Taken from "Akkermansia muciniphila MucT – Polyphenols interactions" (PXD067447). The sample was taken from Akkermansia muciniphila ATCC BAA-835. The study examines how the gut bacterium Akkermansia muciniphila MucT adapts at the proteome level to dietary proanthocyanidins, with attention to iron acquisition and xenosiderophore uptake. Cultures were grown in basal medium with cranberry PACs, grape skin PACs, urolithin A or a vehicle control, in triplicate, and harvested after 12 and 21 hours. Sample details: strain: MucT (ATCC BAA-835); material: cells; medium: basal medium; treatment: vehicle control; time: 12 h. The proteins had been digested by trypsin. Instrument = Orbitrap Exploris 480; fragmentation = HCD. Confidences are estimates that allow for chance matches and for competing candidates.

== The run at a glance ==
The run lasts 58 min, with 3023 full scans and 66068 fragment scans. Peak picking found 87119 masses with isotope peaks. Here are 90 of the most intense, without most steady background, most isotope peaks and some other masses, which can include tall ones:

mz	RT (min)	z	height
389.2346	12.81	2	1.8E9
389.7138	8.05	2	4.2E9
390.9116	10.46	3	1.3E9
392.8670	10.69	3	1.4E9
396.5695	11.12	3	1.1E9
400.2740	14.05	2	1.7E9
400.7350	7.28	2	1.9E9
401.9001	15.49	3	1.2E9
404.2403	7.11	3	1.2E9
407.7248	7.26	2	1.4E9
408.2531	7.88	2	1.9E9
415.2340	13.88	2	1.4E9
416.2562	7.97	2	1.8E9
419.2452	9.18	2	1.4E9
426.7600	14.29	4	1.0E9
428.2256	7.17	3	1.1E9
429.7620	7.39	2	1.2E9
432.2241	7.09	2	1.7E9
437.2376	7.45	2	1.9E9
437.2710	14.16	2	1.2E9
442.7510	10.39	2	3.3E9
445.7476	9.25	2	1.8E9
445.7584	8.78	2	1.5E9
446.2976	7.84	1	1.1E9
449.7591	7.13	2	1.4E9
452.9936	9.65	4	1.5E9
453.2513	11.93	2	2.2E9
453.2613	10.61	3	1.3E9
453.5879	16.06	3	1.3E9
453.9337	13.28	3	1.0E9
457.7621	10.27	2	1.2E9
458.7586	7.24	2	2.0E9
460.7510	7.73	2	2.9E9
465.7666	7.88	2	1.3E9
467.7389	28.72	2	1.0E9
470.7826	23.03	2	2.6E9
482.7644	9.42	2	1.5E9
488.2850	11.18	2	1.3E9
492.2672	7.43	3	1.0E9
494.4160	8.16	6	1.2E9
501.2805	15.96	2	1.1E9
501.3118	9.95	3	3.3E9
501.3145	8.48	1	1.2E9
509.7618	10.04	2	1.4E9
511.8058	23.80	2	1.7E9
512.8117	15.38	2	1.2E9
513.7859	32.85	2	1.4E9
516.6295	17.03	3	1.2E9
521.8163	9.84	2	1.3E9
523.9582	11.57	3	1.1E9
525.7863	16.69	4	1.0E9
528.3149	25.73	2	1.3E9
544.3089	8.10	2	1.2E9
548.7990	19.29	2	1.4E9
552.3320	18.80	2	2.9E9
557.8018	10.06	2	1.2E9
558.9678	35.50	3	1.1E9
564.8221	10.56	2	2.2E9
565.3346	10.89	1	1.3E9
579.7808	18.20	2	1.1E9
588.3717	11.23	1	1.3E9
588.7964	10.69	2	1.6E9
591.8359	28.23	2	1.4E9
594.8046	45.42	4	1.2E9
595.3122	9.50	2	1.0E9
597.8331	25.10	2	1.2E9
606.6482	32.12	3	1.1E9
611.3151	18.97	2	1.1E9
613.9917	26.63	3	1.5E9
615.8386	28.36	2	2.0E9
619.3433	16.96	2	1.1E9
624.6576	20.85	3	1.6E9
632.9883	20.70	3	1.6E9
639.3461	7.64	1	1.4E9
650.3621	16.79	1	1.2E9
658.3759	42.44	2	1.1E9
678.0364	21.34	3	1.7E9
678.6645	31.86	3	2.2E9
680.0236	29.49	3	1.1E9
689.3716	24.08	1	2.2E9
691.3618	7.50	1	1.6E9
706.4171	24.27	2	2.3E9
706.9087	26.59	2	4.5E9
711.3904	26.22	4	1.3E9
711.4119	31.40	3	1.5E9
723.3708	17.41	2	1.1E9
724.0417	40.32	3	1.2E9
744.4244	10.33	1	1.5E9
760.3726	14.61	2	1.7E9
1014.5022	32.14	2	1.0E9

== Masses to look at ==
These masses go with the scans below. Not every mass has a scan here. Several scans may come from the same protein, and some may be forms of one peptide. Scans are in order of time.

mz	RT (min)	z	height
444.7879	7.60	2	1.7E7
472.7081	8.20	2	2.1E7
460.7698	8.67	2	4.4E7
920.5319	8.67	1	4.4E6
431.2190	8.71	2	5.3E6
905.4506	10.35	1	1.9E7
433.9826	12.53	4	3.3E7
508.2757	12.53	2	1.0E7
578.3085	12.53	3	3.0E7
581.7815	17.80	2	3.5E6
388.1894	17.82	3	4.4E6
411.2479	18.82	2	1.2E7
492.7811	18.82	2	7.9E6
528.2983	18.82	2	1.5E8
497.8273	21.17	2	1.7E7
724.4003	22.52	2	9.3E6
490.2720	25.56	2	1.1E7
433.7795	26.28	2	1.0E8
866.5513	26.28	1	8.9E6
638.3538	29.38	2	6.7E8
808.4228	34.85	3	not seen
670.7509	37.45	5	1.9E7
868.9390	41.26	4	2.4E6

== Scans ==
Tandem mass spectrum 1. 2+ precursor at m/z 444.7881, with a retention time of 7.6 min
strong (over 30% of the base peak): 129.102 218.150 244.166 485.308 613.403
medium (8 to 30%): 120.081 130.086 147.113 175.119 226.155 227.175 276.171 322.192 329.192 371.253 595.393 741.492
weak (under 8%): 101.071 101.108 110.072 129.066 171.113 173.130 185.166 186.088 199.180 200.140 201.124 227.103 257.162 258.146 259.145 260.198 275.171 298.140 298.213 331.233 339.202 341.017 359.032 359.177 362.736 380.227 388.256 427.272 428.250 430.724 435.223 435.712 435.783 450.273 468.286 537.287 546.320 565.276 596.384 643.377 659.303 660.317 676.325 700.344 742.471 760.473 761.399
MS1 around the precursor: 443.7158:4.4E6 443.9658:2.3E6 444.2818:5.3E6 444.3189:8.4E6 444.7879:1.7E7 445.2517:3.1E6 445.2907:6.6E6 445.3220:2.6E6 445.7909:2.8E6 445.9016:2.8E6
Annotated peaks: [(129.102, "y1-H2O"), (613.403, "y5"), (485.308, "y4"), (120.081, "Imm-F"), (147.113, "y1"), (276.171, "b2"), (371.253, "y6++"), (741.492, "y6"), (130.086, "y1-NH3"), (339.202, "internal PLQ"), (258.146, "y2-NH3"), (101.071, "Imm-Q"), (275.171, "y2"), (101.108, "Imm-K"), (362.736, "y6-NH3++"), (259.145, "b2-NH3"), (435.783, "p-H2O++"), (388.256, "y3"), (257.162, "y2-H2O"), (468.286, "y4-NH3")]
Top hit: FKKPLQK
How sure: 0.99
Source protein: Peptidase M60 domain-containing protein (Amuc_0908, B2UQK5)

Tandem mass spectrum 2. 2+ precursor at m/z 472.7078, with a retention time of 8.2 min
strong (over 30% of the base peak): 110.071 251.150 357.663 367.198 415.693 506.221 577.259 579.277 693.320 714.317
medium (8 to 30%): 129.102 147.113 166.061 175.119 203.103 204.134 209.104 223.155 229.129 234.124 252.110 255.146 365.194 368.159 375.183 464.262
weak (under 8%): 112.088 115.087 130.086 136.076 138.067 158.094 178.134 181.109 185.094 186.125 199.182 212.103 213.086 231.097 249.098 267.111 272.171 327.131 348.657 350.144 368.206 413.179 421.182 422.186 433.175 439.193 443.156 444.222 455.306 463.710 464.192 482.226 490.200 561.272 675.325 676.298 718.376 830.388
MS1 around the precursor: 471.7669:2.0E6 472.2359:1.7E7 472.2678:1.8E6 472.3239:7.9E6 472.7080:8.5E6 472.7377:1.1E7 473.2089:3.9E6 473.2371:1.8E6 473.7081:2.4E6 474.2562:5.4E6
Annotated peaks: [(357.663, "y6++"), (577.259, "y5"), (110.071, "Imm-H"), (506.221, "y4"), (714.317, "y6"), (175.119, "y1"), (203.103, "a2"), (368.159, "b3"), (209.104, "internal HA"), (255.146, "y2-NH3"), (375.183, "y3"), (272.171, "y2"), (413.179, "y7-H2O++"), (213.086, "b2-H2O"), (181.109, "internal HA-CO"), (464.192, "p-NH3++"), (231.097, "b2"), (439.193, "b4"), (249.098, "internal EH-H2O"), (350.144, "b3-H2O"), (422.186, "y7++"), (267.111, "internal EH"), (158.094, "y1-NH3"), (421.182, "b4-H2O"), (443.156, "internal HAMC"), (112.088, "Imm-R-NH3")]
Top hit: TEHAMCPR
How sure: 0.99
Source protein: Isoleucine--tRNA ligase (ileS, B2UM84)
Another precursor seems to contribute: LHNPDYGK, 2+, precursor 472.24. Ions: y1 147.113, y2 204.134, b2 251.150, b3 365.194, y3 367.198, y4 482.226, y5 579.277, y6 693.320

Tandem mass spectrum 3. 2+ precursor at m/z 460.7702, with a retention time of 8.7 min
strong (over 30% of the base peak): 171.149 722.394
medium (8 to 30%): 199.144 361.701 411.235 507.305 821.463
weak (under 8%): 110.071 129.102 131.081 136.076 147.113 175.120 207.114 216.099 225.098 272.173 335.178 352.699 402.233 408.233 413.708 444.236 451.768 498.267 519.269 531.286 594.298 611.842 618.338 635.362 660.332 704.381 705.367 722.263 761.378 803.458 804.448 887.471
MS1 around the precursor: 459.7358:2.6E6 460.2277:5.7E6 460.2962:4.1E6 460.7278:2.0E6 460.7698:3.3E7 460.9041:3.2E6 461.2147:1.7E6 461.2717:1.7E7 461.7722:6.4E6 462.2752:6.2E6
Annotated peaks: [(722.394, "y6"), (171.149, "a2"), (361.701, "y6++"), (199.144, "b2"), (821.463, "y7"), (411.235, "y7++"), (507.305, "y4"), (635.362, "y5"), (705.367, "y6-NH3"), (129.102, "y1-H2O"), (451.768, "p-H2O++"), (704.381, "y6-H2O"), (402.233, "y7-H2O++"), (216.099, "internal SQ"), (519.269, "internal SQFR"), (618.338, "y5-NH3"), (147.113, "y1"), (803.458, "y7-H2O"), (352.699, "y6-H2O++")]
Top hit: VVSQFRGK
How sure: 0.99
Source protein: Large ribosomal subunit protein bL21 (rplU, B2UNV2)

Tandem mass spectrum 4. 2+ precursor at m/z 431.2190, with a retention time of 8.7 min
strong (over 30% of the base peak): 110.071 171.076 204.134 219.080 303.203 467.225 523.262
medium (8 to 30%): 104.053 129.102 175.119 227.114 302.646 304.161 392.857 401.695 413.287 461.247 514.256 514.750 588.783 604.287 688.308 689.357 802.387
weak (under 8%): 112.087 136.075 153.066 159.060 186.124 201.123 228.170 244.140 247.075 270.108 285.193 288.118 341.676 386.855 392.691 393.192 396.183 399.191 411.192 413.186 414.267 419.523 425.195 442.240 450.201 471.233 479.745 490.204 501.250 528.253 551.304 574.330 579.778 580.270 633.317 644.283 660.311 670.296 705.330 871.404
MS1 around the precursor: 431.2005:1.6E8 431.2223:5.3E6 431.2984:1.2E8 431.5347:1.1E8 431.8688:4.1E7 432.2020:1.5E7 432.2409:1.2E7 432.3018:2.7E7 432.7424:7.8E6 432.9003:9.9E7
Annotated peaks: none made
Top hit: not identified
A peptide near this m/z would explain some peaks: DMSRPTHYER, 3+, precursor 431.20. Ions: y1 175.119, b2 247.075, y2 304.161, y3 467.225, b4 490.204, y4 604.287, b6 688.308, y5 705.330, y6 802.387

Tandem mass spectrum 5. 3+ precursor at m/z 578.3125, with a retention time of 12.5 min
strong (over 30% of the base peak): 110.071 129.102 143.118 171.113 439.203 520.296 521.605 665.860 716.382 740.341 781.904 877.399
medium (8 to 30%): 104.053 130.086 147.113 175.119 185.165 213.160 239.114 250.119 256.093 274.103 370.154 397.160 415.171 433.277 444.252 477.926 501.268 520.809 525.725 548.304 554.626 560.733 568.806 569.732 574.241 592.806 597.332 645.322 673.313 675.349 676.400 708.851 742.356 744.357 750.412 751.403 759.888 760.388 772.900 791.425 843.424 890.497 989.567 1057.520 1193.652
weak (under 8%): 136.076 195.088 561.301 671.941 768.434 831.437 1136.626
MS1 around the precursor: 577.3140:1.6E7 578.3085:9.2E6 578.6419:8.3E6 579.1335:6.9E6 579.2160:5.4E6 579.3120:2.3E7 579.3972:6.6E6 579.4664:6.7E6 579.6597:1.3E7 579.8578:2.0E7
Annotated peaks: [(143.118, "a2"), (781.904, "y14++"), (665.860, "y12++"), (110.071, "Imm-H"), (129.102, "y1-H2O"), (716.382, "y13++"), (171.113, "b2"), (521.605, "y14+++"), (791.425, "y7"), (433.277, "y4"), (1193.652, "y11"), (744.357, "b7"), (843.424, "b8"), (548.304, "y5"), (147.113, "y1"), (104.053, "Imm-M"), (890.497, "y8"), (772.900, "y14-H2O++"), (597.332, "y11++"), (676.400, "y6"), (130.086, "y1-NH3"), (239.114, "internal TH"), (989.567, "y9"), (554.626, "y15+++"), (256.093, "internal DTG-H2O"), (477.926, "y13+++"), (370.154, "internal MTH"), (1057.520, "b10"), (274.103, "internal DTG"), (195.088, "internal HG"), (1136.626, "y10"), (831.437, "y15++")]
Top hit: AVMTHGFVVDKDTGKK
How sure: 0.90
Source protein: Isoleucine--tRNA ligase (ileS, B2UM84)

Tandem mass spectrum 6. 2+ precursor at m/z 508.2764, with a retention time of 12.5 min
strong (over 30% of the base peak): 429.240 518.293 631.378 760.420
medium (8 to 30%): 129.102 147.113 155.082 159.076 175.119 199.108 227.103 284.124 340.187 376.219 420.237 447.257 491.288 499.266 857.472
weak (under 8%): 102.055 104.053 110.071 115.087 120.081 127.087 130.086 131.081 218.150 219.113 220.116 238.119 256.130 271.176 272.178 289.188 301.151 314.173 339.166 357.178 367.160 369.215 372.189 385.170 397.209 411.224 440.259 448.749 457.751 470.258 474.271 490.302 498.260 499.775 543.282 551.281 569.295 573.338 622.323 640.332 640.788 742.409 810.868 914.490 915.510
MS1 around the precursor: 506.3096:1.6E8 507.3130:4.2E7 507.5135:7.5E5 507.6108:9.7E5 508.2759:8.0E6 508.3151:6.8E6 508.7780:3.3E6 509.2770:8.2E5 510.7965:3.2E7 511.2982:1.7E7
Annotated peaks: [(429.240, "y9++"), (631.378, "y7"), (518.293, "y6"), (760.420, "y8"), (227.103, "internal PE"), (129.102, "y1-H2O"), (857.472, "y9"), (447.257, "y5"), (199.108, "internal PE-CO"), (420.237, "y9-H2O++"), (340.187, "internal PEL"), (376.219, "y4"), (284.124, "internal GPE"), (159.076, "b2"), (147.113, "y1"), (499.266, "p-H2O++"), (155.082, "internal GP"), (127.087, "internal GP-CO"), (914.490, "y10"), (131.081, "a2"), (742.409, "y8-H2O"), (457.751, "y10++"), (218.150, "y2"), (256.130, "b3"), (130.086, "y1-NH3"), (385.170, "b4"), (367.160, "b4-H2O"), (271.176, "y3-H2O"), (397.209, "internal GPEL"), (314.173, "internal ELA"), (289.188, "y3"), (470.258, "a5"), (301.151, "internal AASA"), (622.323, "b7-H2O"), (640.332, "b7"), (498.260, "b5"), (569.295, "b6"), (102.055, "Imm-E"), (357.178, "a4"), (238.119, "b3-H2O"), (411.224, "internal PELA"), (551.281, "b6-H2O"), (448.749, "y10-H2O++")]
Top hit: TGPELAASAAK
How sure: 0.99
Source protein: Isoleucine--tRNA ligase (ileS, B2UM84)

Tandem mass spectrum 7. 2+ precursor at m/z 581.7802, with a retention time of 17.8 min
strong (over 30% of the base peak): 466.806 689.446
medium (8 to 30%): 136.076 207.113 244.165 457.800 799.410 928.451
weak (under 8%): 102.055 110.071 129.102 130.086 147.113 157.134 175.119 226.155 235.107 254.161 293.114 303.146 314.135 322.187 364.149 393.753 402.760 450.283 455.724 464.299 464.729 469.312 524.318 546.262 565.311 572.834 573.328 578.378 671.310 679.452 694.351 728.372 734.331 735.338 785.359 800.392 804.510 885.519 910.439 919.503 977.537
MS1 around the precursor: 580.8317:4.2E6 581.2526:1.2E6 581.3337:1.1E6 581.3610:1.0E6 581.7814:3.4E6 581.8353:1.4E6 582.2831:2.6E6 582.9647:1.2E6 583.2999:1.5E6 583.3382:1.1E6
Annotated peaks: [(207.113, "a2"), (928.451, "y7"), (799.410, "y6"), (136.076, "Imm-Y"), (129.102, "y1-H2O"), (450.283, "y3"), (235.107, "b2"), (728.372, "y5"), (147.113, "y1"), (455.724, "y7-H2O++"), (364.149, "b3"), (565.311, "y4"), (546.262, "y8++"), (910.439, "y7-H2O"), (464.729, "y7++"), (102.055, "Imm-E"), (130.086, "y1-NH3")]
Top hit: AYEAYDFRK
How sure: 0.99
Source protein: Isoleucine--tRNA ligase (ileS, B2UM84)

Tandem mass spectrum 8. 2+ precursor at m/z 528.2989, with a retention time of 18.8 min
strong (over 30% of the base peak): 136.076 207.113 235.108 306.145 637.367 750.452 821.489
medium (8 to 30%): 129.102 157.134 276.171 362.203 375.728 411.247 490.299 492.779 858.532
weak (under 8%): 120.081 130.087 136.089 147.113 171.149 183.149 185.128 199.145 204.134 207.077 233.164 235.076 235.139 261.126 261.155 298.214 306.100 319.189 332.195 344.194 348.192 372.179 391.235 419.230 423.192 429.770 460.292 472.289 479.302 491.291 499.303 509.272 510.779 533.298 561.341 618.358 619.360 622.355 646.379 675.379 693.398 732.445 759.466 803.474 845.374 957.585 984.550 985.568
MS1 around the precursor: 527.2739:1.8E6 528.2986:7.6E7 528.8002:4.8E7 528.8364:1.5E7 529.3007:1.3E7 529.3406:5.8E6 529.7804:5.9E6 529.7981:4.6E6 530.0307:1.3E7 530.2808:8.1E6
Annotated peaks: [(207.113, "a2"), (821.489, "y8"), (637.367, "y6"), (235.108, "b2"), (136.076, "Imm-Y"), (750.452, "y7"), (306.145, "b3"), (362.203, "y4"), (411.247, "y8++"), (490.299, "y5"), (492.779, "y9++"), (129.102, "y1-H2O"), (157.134, "internal AI-CO"), (276.171, "internal FK"), (375.728, "y7++"), (619.360, "y6-H2O"), (261.155, "y3"), (185.128, "internal AI"), (803.474, "y8-H2O"), (984.550, "y9"), (472.289, "y5-H2O"), (391.235, "a4"), (419.230, "b4"), (319.189, "y6++"), (732.445, "y7-H2O"), (460.292, "internal AIFK"), (344.194, "y4-H2O"), (147.113, "y1"), (332.195, "internal AIF"), (130.087, "y1-NH3"), (348.192, "internal YAI"), (204.134, "y2"), (120.081, "Imm-F")]
Top hit: AYAIFKTGGK
How sure: 0.99
Source protein: Large ribosomal subunit protein bL21 (rplU, B2UNV2)
Another precursor seems to contribute: VVVLLEEKK, 2+, precursor 528.84. Ions: b2 199.145, b3 298.214, y5 646.379, y6 759.466, y7 858.532

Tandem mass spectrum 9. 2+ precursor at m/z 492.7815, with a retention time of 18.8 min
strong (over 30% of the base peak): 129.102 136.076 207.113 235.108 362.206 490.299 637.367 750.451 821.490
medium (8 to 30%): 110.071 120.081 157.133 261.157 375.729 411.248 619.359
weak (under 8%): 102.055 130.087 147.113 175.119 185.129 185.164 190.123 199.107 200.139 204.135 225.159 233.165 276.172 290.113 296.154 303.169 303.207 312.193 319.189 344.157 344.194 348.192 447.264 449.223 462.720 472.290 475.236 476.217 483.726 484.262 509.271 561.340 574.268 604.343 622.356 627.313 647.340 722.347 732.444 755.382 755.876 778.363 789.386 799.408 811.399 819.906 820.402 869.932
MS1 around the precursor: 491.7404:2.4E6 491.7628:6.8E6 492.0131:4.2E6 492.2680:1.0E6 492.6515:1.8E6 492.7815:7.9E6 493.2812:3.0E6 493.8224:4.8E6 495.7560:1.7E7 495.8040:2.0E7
Against scan 8, the neutral mass is about 71.03 Da lighter. The two peak together, so the shorter may have broken off the longer in the ion source. Shared peaks include that scan's y4, y5, y6, y6++, y7, y7++, y8 and y8++. Shifted by that mass: scan 8's b3 to 235.108 (b2 here), b4 to 348.192 (b3 here).
Annotated peaks: [(136.076, "Imm-Y"), (637.367, "y6"), (750.451, "y7"), (207.113, "a2"), (235.108, "b2"), (821.490, "y8"), (490.299, "y5"), (362.206, "y4"), (129.102, "y1-H2O"), (375.729, "y7++"), (411.248, "y8++"), (120.081, "Imm-F"), (157.133, "internal AI-CO"), (261.157, "y3"), (619.359, "y6-H2O"), (276.172, "internal FK"), (147.113, "y1"), (472.290, "y5-H2O"), (185.129, "internal AI"), (348.192, "b3"), (130.087, "y1-NH3"), (732.444, "y7-H2O"), (204.135, "y2"), (344.194, "y4-H2O"), (319.189, "y6++"), (484.262, "p-NH3++")]
Top hit: YAIFKTGGK
How sure: 0.99
Source protein: Large ribosomal subunit protein bL21 (rplU, B2UNV2)

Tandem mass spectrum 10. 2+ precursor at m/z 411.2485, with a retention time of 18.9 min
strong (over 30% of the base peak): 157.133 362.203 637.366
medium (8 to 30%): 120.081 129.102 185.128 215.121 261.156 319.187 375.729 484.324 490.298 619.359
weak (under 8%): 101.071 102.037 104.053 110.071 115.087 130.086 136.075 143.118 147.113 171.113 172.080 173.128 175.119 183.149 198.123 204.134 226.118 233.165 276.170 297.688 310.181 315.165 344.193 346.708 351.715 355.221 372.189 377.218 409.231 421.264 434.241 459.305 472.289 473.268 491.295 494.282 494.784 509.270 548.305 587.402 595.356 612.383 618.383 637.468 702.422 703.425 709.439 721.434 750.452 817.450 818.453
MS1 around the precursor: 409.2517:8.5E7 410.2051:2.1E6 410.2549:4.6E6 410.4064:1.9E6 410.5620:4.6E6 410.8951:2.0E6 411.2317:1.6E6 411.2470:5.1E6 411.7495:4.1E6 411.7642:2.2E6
Compared with scan 9, this peptide measures about 163.07 Da lighter. The two peak together, so the shorter may have broken off the longer in the ion source. Recurring here: that scan's y2, y3, y4, y5, y6, y6++, y7 and y7++. Shifted by that mass: that scan's b3 to 185.128 (b2 here).
Annotated peaks: [(637.366, "y6"), (157.133, "a2"), (362.203, "y4"), (490.298, "y5"), (129.102, "y1-H2O"), (185.128, "b2"), (319.187, "y6++"), (619.359, "y6-H2O"), (120.081, "Imm-F"), (375.729, "y7++"), (261.156, "y3"), (276.170, "internal FK"), (750.452, "y7"), (344.193, "y4-H2O"), (147.113, "y1"), (472.289, "y5-H2O"), (377.218, "internal FKT"), (130.086, "y1-NH3"), (204.134, "y2"), (434.241, "internal FKTG"), (310.181, "y6-H2O++"), (473.268, "y5-NH3")]
Top hit: AIFKTGGK
How sure: 0.99
Source protein: Large ribosomal subunit protein bL21 (rplU, B2UNV2)

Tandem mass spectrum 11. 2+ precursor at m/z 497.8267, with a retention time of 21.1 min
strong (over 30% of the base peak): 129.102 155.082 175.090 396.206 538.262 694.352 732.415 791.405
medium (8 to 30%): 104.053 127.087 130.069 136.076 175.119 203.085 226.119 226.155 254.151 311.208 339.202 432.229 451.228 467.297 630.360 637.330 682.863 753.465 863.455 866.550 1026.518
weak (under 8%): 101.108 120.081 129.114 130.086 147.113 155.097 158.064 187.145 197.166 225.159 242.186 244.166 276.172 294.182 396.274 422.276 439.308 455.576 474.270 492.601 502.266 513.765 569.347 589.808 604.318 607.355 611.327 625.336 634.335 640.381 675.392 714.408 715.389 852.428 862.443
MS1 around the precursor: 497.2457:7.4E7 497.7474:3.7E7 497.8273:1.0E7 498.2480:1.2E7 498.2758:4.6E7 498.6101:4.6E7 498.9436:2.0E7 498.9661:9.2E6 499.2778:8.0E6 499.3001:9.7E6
Annotated peaks: [(129.102, "y1-H2O"), (753.465, "y6"), (866.550, "y7"), (640.381, "y5"), (276.172, "y2-H2O"), (147.113, "y1"), (101.108, "a1"), (569.347, "y4"), (120.081, "Imm-F"), (130.086, "y1-NH3"), (422.276, "y3"), (242.186, "b2"), (225.159, "b2-NH3"), (294.182, "y2")]
Top hit: KIIAFKFK
How sure: 0.90
Source protein: Large ribosomal subunit protein bL21 (rplU, B2UNV2)
Another precursor seems to contribute: MAPGVSFER, 2+, precursor 497.25. Ions: y1 175.119, b2 203.085, y3 451.228, y4 538.262, y5 637.330, y6 694.352, y7 791.405, y8 862.443

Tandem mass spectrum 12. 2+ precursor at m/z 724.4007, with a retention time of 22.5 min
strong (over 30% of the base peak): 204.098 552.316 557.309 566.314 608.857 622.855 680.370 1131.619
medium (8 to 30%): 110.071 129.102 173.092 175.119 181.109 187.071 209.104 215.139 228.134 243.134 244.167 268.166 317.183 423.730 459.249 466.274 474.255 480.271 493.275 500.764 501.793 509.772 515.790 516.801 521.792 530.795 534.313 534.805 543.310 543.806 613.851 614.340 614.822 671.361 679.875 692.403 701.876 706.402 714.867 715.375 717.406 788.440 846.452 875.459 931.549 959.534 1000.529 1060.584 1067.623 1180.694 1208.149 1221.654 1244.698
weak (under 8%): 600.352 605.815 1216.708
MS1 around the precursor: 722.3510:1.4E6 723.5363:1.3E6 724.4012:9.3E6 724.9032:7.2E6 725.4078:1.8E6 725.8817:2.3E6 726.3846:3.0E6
Annotated peaks: [(566.314, "b10++"), (557.309, "b10-H2O++"), (622.855, "b11++"), (204.098, "y2"), (1131.619, "b10"), (959.534, "b8"), (846.452, "b7"), (480.271, "b8++"), (679.875, "b12++"), (530.795, "b9++"), (613.851, "b11-H2O++"), (1244.698, "b11"), (717.406, "b6"), (1060.584, "b9"), (692.403, "p-CH4SO++"), (187.071, "y2-NH3"), (521.792, "b9-H2O++"), (423.730, "b7++"), (228.134, "internal IN"), (173.092, "internal TA"), (1067.623, "b10-CH4SO"), (215.139, "internal IT"), (317.183, "y3"), (671.361, "b12-NH3++"), (243.134, "internal LE"), (614.340, "b11-NH3++"), (1216.708, "a11")]
Top hit: RAM(ox)TKLEITAINA
How sure: 0.99
Source protein: Large ribosomal subunit protein bL21 (rplU, B2UNV2)

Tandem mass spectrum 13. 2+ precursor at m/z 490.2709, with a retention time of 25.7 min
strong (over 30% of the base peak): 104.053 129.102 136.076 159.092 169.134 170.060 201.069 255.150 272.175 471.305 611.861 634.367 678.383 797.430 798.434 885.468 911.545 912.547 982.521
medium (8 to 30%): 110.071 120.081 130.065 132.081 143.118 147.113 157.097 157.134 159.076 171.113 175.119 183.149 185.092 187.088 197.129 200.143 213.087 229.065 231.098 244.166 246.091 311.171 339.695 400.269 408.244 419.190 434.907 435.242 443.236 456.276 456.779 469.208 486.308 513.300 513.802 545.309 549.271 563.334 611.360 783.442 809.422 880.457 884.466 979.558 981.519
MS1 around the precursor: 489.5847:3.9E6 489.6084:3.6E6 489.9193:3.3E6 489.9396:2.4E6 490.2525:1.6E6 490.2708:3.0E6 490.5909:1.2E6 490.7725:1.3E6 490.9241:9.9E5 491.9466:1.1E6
Annotated peaks: [(104.053, "Imm-M"), (678.383, "y6"), (136.076, "Imm-Y"), (129.102, "y1-H2O"), (171.113, "b2"), (143.118, "a2"), (809.422, "y7"), (880.457, "y8"), (147.113, "y1"), (339.695, "y6++"), (419.190, "internal PSAY")]
Top hit: VAMPSAYLK
How sure: 0.99
Source protein: Holliday junction branch migration complex subunit RuvB (ruvB, B2UPI9)
Another precursor seems to contribute: WIADPSYYAKPR, 3+, precursor 489.59. Ions: y1 175.119, y3 400.269, y4 471.305, y5 634.367, y6 797.430, y7 884.466, y8 981.519

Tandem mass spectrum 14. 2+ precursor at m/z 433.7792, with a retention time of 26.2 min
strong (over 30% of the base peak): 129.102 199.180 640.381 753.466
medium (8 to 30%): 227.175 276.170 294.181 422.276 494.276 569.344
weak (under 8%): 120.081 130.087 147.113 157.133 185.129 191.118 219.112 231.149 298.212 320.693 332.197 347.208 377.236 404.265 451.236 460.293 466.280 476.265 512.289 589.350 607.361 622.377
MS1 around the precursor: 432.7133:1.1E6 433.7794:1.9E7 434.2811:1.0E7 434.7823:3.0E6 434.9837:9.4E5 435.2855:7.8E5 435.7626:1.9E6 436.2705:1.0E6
Relative to scan 11, this peptide measures about 128.10 Da lighter. Recurring here: that scan's y1, y2, y3, y4, y5 and y6.
Annotated peaks: [(640.381, "y5"), (199.180, "a2"), (129.102, "y1-H2O"), (753.466, "y6"), (494.276, "internal AFKF"), (227.175, "b2"), (569.344, "y4"), (294.181, "y2"), (422.276, "y3"), (276.170, "y2-H2O"), (347.208, "internal AFK"), (377.236, "y6++"), (147.113, "y1"), (404.265, "y3-H2O"), (120.081, "Imm-F"), (185.129, "internal IA"), (191.118, "internal AF-CO"), (320.693, "y5++"), (460.293, "internal IAFK"), (157.133, "internal IA-CO"), (130.087, "y1-NH3"), (332.197, "internal IAF"), (219.112, "internal AF"), (298.212, "b3")]
Top hit: IIAFKFK
How sure: 0.99
Source protein: Large ribosomal subunit protein bL21 (rplU, B2UNV2)

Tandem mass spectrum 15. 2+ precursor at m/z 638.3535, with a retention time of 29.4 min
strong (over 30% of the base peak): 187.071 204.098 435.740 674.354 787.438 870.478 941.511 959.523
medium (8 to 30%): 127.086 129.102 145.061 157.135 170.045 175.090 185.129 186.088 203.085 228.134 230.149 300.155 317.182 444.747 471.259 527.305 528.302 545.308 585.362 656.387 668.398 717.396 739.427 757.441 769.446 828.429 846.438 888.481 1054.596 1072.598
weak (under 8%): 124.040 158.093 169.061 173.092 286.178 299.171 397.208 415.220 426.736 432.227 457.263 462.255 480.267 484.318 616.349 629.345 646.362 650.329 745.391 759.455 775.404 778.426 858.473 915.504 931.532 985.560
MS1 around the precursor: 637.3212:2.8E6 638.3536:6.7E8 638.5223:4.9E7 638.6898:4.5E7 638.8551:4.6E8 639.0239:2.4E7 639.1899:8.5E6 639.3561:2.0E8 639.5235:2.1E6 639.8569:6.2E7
Against scan 12, the neutral mass is about 172.09 Da lighter. Shared peaks include that scan's y2 and y3. Moved by the same mass, divided by the ion's charge: that scan's b6 to 545.308 (b5 here), b7 to 674.354 (b6 here), b8 to 787.438 (b7 here), b9 to 888.481 (b8 here), b9++ to 444.747 (b8++ here).
Annotated peaks: [(959.523, "b9"), (204.098, "y2"), (187.071, "y2-NH3"), (941.511, "b9-H2O"), (870.478, "b8-H2O"), (787.438, "b7"), (674.354, "b6"), (435.740, "b8-H2O++"), (888.481, "b8"), (228.134, "internal IN"), (175.090, "a2"), (471.259, "y5-H2O"), (203.085, "b2"), (1072.598, "b10"), (545.308, "b5"), (300.155, "y3-NH3"), (230.149, "internal TK"), (317.182, "y3"), (186.088, "y2-H2O"), (1054.596, "b10-H2O"), (444.747, "b8++"), (527.305, "b5-H2O"), (157.135, "internal AI-CO"), (185.129, "internal AI"), (173.092, "internal TA"), (432.227, "b4"), (286.178, "internal ITA"), (415.220, "internal EITA"), (931.532, "a9"), (299.171, "y3-H2O"), (457.263, "internal LEIT"), (629.345, "p-H2O++"), (480.267, "b9++"), (646.362, "a6")]
Top hit: AMTKLEITAINA
How sure: 0.99
Source protein: Large ribosomal subunit protein bL21 (rplU, B2UNV2)

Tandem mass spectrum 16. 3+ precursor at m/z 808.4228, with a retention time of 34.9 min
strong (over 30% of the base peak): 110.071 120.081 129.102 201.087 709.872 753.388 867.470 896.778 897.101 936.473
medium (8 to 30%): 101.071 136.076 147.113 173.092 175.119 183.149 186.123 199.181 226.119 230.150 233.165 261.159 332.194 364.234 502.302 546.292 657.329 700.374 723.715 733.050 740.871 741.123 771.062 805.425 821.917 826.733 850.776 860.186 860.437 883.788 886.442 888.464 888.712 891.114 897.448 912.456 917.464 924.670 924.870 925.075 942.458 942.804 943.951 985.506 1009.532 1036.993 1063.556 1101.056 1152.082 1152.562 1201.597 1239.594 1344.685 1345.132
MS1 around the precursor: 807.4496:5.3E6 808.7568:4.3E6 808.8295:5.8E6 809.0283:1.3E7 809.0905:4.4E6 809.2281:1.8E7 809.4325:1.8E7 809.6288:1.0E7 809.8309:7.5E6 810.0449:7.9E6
Annotated peaks: none made
Top hit: none found

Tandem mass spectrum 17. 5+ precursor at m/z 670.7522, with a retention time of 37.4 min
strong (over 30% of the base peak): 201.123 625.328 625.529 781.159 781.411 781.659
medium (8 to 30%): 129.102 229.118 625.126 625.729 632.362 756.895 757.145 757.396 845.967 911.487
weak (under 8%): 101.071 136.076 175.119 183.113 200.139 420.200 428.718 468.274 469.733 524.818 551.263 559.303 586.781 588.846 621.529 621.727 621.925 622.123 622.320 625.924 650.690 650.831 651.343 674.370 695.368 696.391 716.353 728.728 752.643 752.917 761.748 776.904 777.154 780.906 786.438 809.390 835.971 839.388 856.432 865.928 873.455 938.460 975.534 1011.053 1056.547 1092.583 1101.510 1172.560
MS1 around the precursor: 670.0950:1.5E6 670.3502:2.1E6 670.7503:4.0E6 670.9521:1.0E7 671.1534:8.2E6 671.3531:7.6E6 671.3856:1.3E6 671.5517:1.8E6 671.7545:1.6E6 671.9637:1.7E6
Annotated peaks: none made
Top hit: not identified

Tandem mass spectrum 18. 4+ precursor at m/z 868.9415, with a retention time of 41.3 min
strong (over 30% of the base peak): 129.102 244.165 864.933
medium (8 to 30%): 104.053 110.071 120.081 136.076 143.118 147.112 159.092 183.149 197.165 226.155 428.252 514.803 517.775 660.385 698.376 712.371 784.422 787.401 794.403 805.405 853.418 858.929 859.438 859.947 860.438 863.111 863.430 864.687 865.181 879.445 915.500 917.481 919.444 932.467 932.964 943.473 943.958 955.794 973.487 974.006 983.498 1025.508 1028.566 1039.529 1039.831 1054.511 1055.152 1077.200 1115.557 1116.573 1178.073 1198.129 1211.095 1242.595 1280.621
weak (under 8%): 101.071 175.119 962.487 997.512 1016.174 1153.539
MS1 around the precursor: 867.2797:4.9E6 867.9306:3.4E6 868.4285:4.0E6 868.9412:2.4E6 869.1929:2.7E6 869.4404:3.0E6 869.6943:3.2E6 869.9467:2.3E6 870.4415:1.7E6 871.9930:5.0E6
Annotated peaks: [(129.102, "y1-H2O"), (244.165, "y2"), (864.933, "p-NH3++++ iso1"), (120.081, "Imm-F"), (865.181, "p-NH3++++ iso2"), (1025.508, "y17++"), (712.371, "b13++"), (932.964, "y16++ iso1"), (943.473, "b16++"), (859.947, "y15++ iso2"), (864.687, "p-NH3++++"), (932.467, "y16++"), (805.405, "b14++"), (859.438, "y15++ iso1"), (915.500, "b8"), (159.092, "Imm-W"), (1211.095, "y21++"), (858.929, "y15++"), (1115.557, "y29+++"), (794.403, "y14++"), (787.401, "b7"), (853.418, "b22+++"), (147.112, "y1"), (428.252, "b4"), (1077.200, "b28+++"), (514.803, "y9++"), (226.155, "y2-H2O"), (104.053, "Imm-M"), (517.775, "b9-H2O++"), (110.071, "Imm-H")]
Top hit: KIADMVEKHGSNIWFELSDEDLCERLGLPK
How sure: 0.90
Source protein: Isoleucine--tRNA ligase (ileS, B2UM84)

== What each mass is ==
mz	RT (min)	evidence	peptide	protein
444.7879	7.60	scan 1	FKKPLQK	Peptidase M60 domain-containing protein (B2UQK5)
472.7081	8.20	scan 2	TEHAMCPR	ileS
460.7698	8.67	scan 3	VVSQFRGK	rplU
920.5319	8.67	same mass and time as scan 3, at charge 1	VVSQFRGK	rplU
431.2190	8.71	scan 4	unknown	-
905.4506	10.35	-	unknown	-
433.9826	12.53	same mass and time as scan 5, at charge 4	AVMTHGFVVDKDTGKK	ileS
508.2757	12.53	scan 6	TGPELAASAAK	ileS
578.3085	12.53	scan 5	AVMTHGFVVDKDTGKK	ileS
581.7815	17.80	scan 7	AYEAYDFRK	ileS
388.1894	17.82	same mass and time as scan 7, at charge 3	AYEAYDFRK	ileS
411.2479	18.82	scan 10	AIFKTGGK	rplU
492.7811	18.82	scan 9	YAIFKTGGK	rplU
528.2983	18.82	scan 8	AYAIFKTGGK	rplU
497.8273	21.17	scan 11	KIIAFKFK	rplU
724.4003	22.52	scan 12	RAM(ox)TKLEITAINA	rplU
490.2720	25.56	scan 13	VAMPSAYLK	ruvB
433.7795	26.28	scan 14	IIAFKFK	rplU
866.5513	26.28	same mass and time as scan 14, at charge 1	IIAFKFK	rplU
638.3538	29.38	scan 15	AMTKLEITAINA	rplU
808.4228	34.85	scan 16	unknown	-
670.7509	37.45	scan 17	unknown	-
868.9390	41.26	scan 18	KIADMVEKHGSNIWFELSDEDLCERLGLPK	ileS

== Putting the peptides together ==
- Scans 2, 5, 6, 7 and 18: 5 peptides of Isoleucine--tRNA ligase (ileS, B2UM84). These scans cover residues 488-517, 582-597, 700-708 and 869-887 of its 909 residues.
- Scans 3, 8, 9, 10, 11, 12, 14 and 15: 8 peptides of Large ribosomal subunit protein bL21 (rplU, B2UNV2). These scans cover residues 2-11, 65-80 and 93-105 of its 105 residues.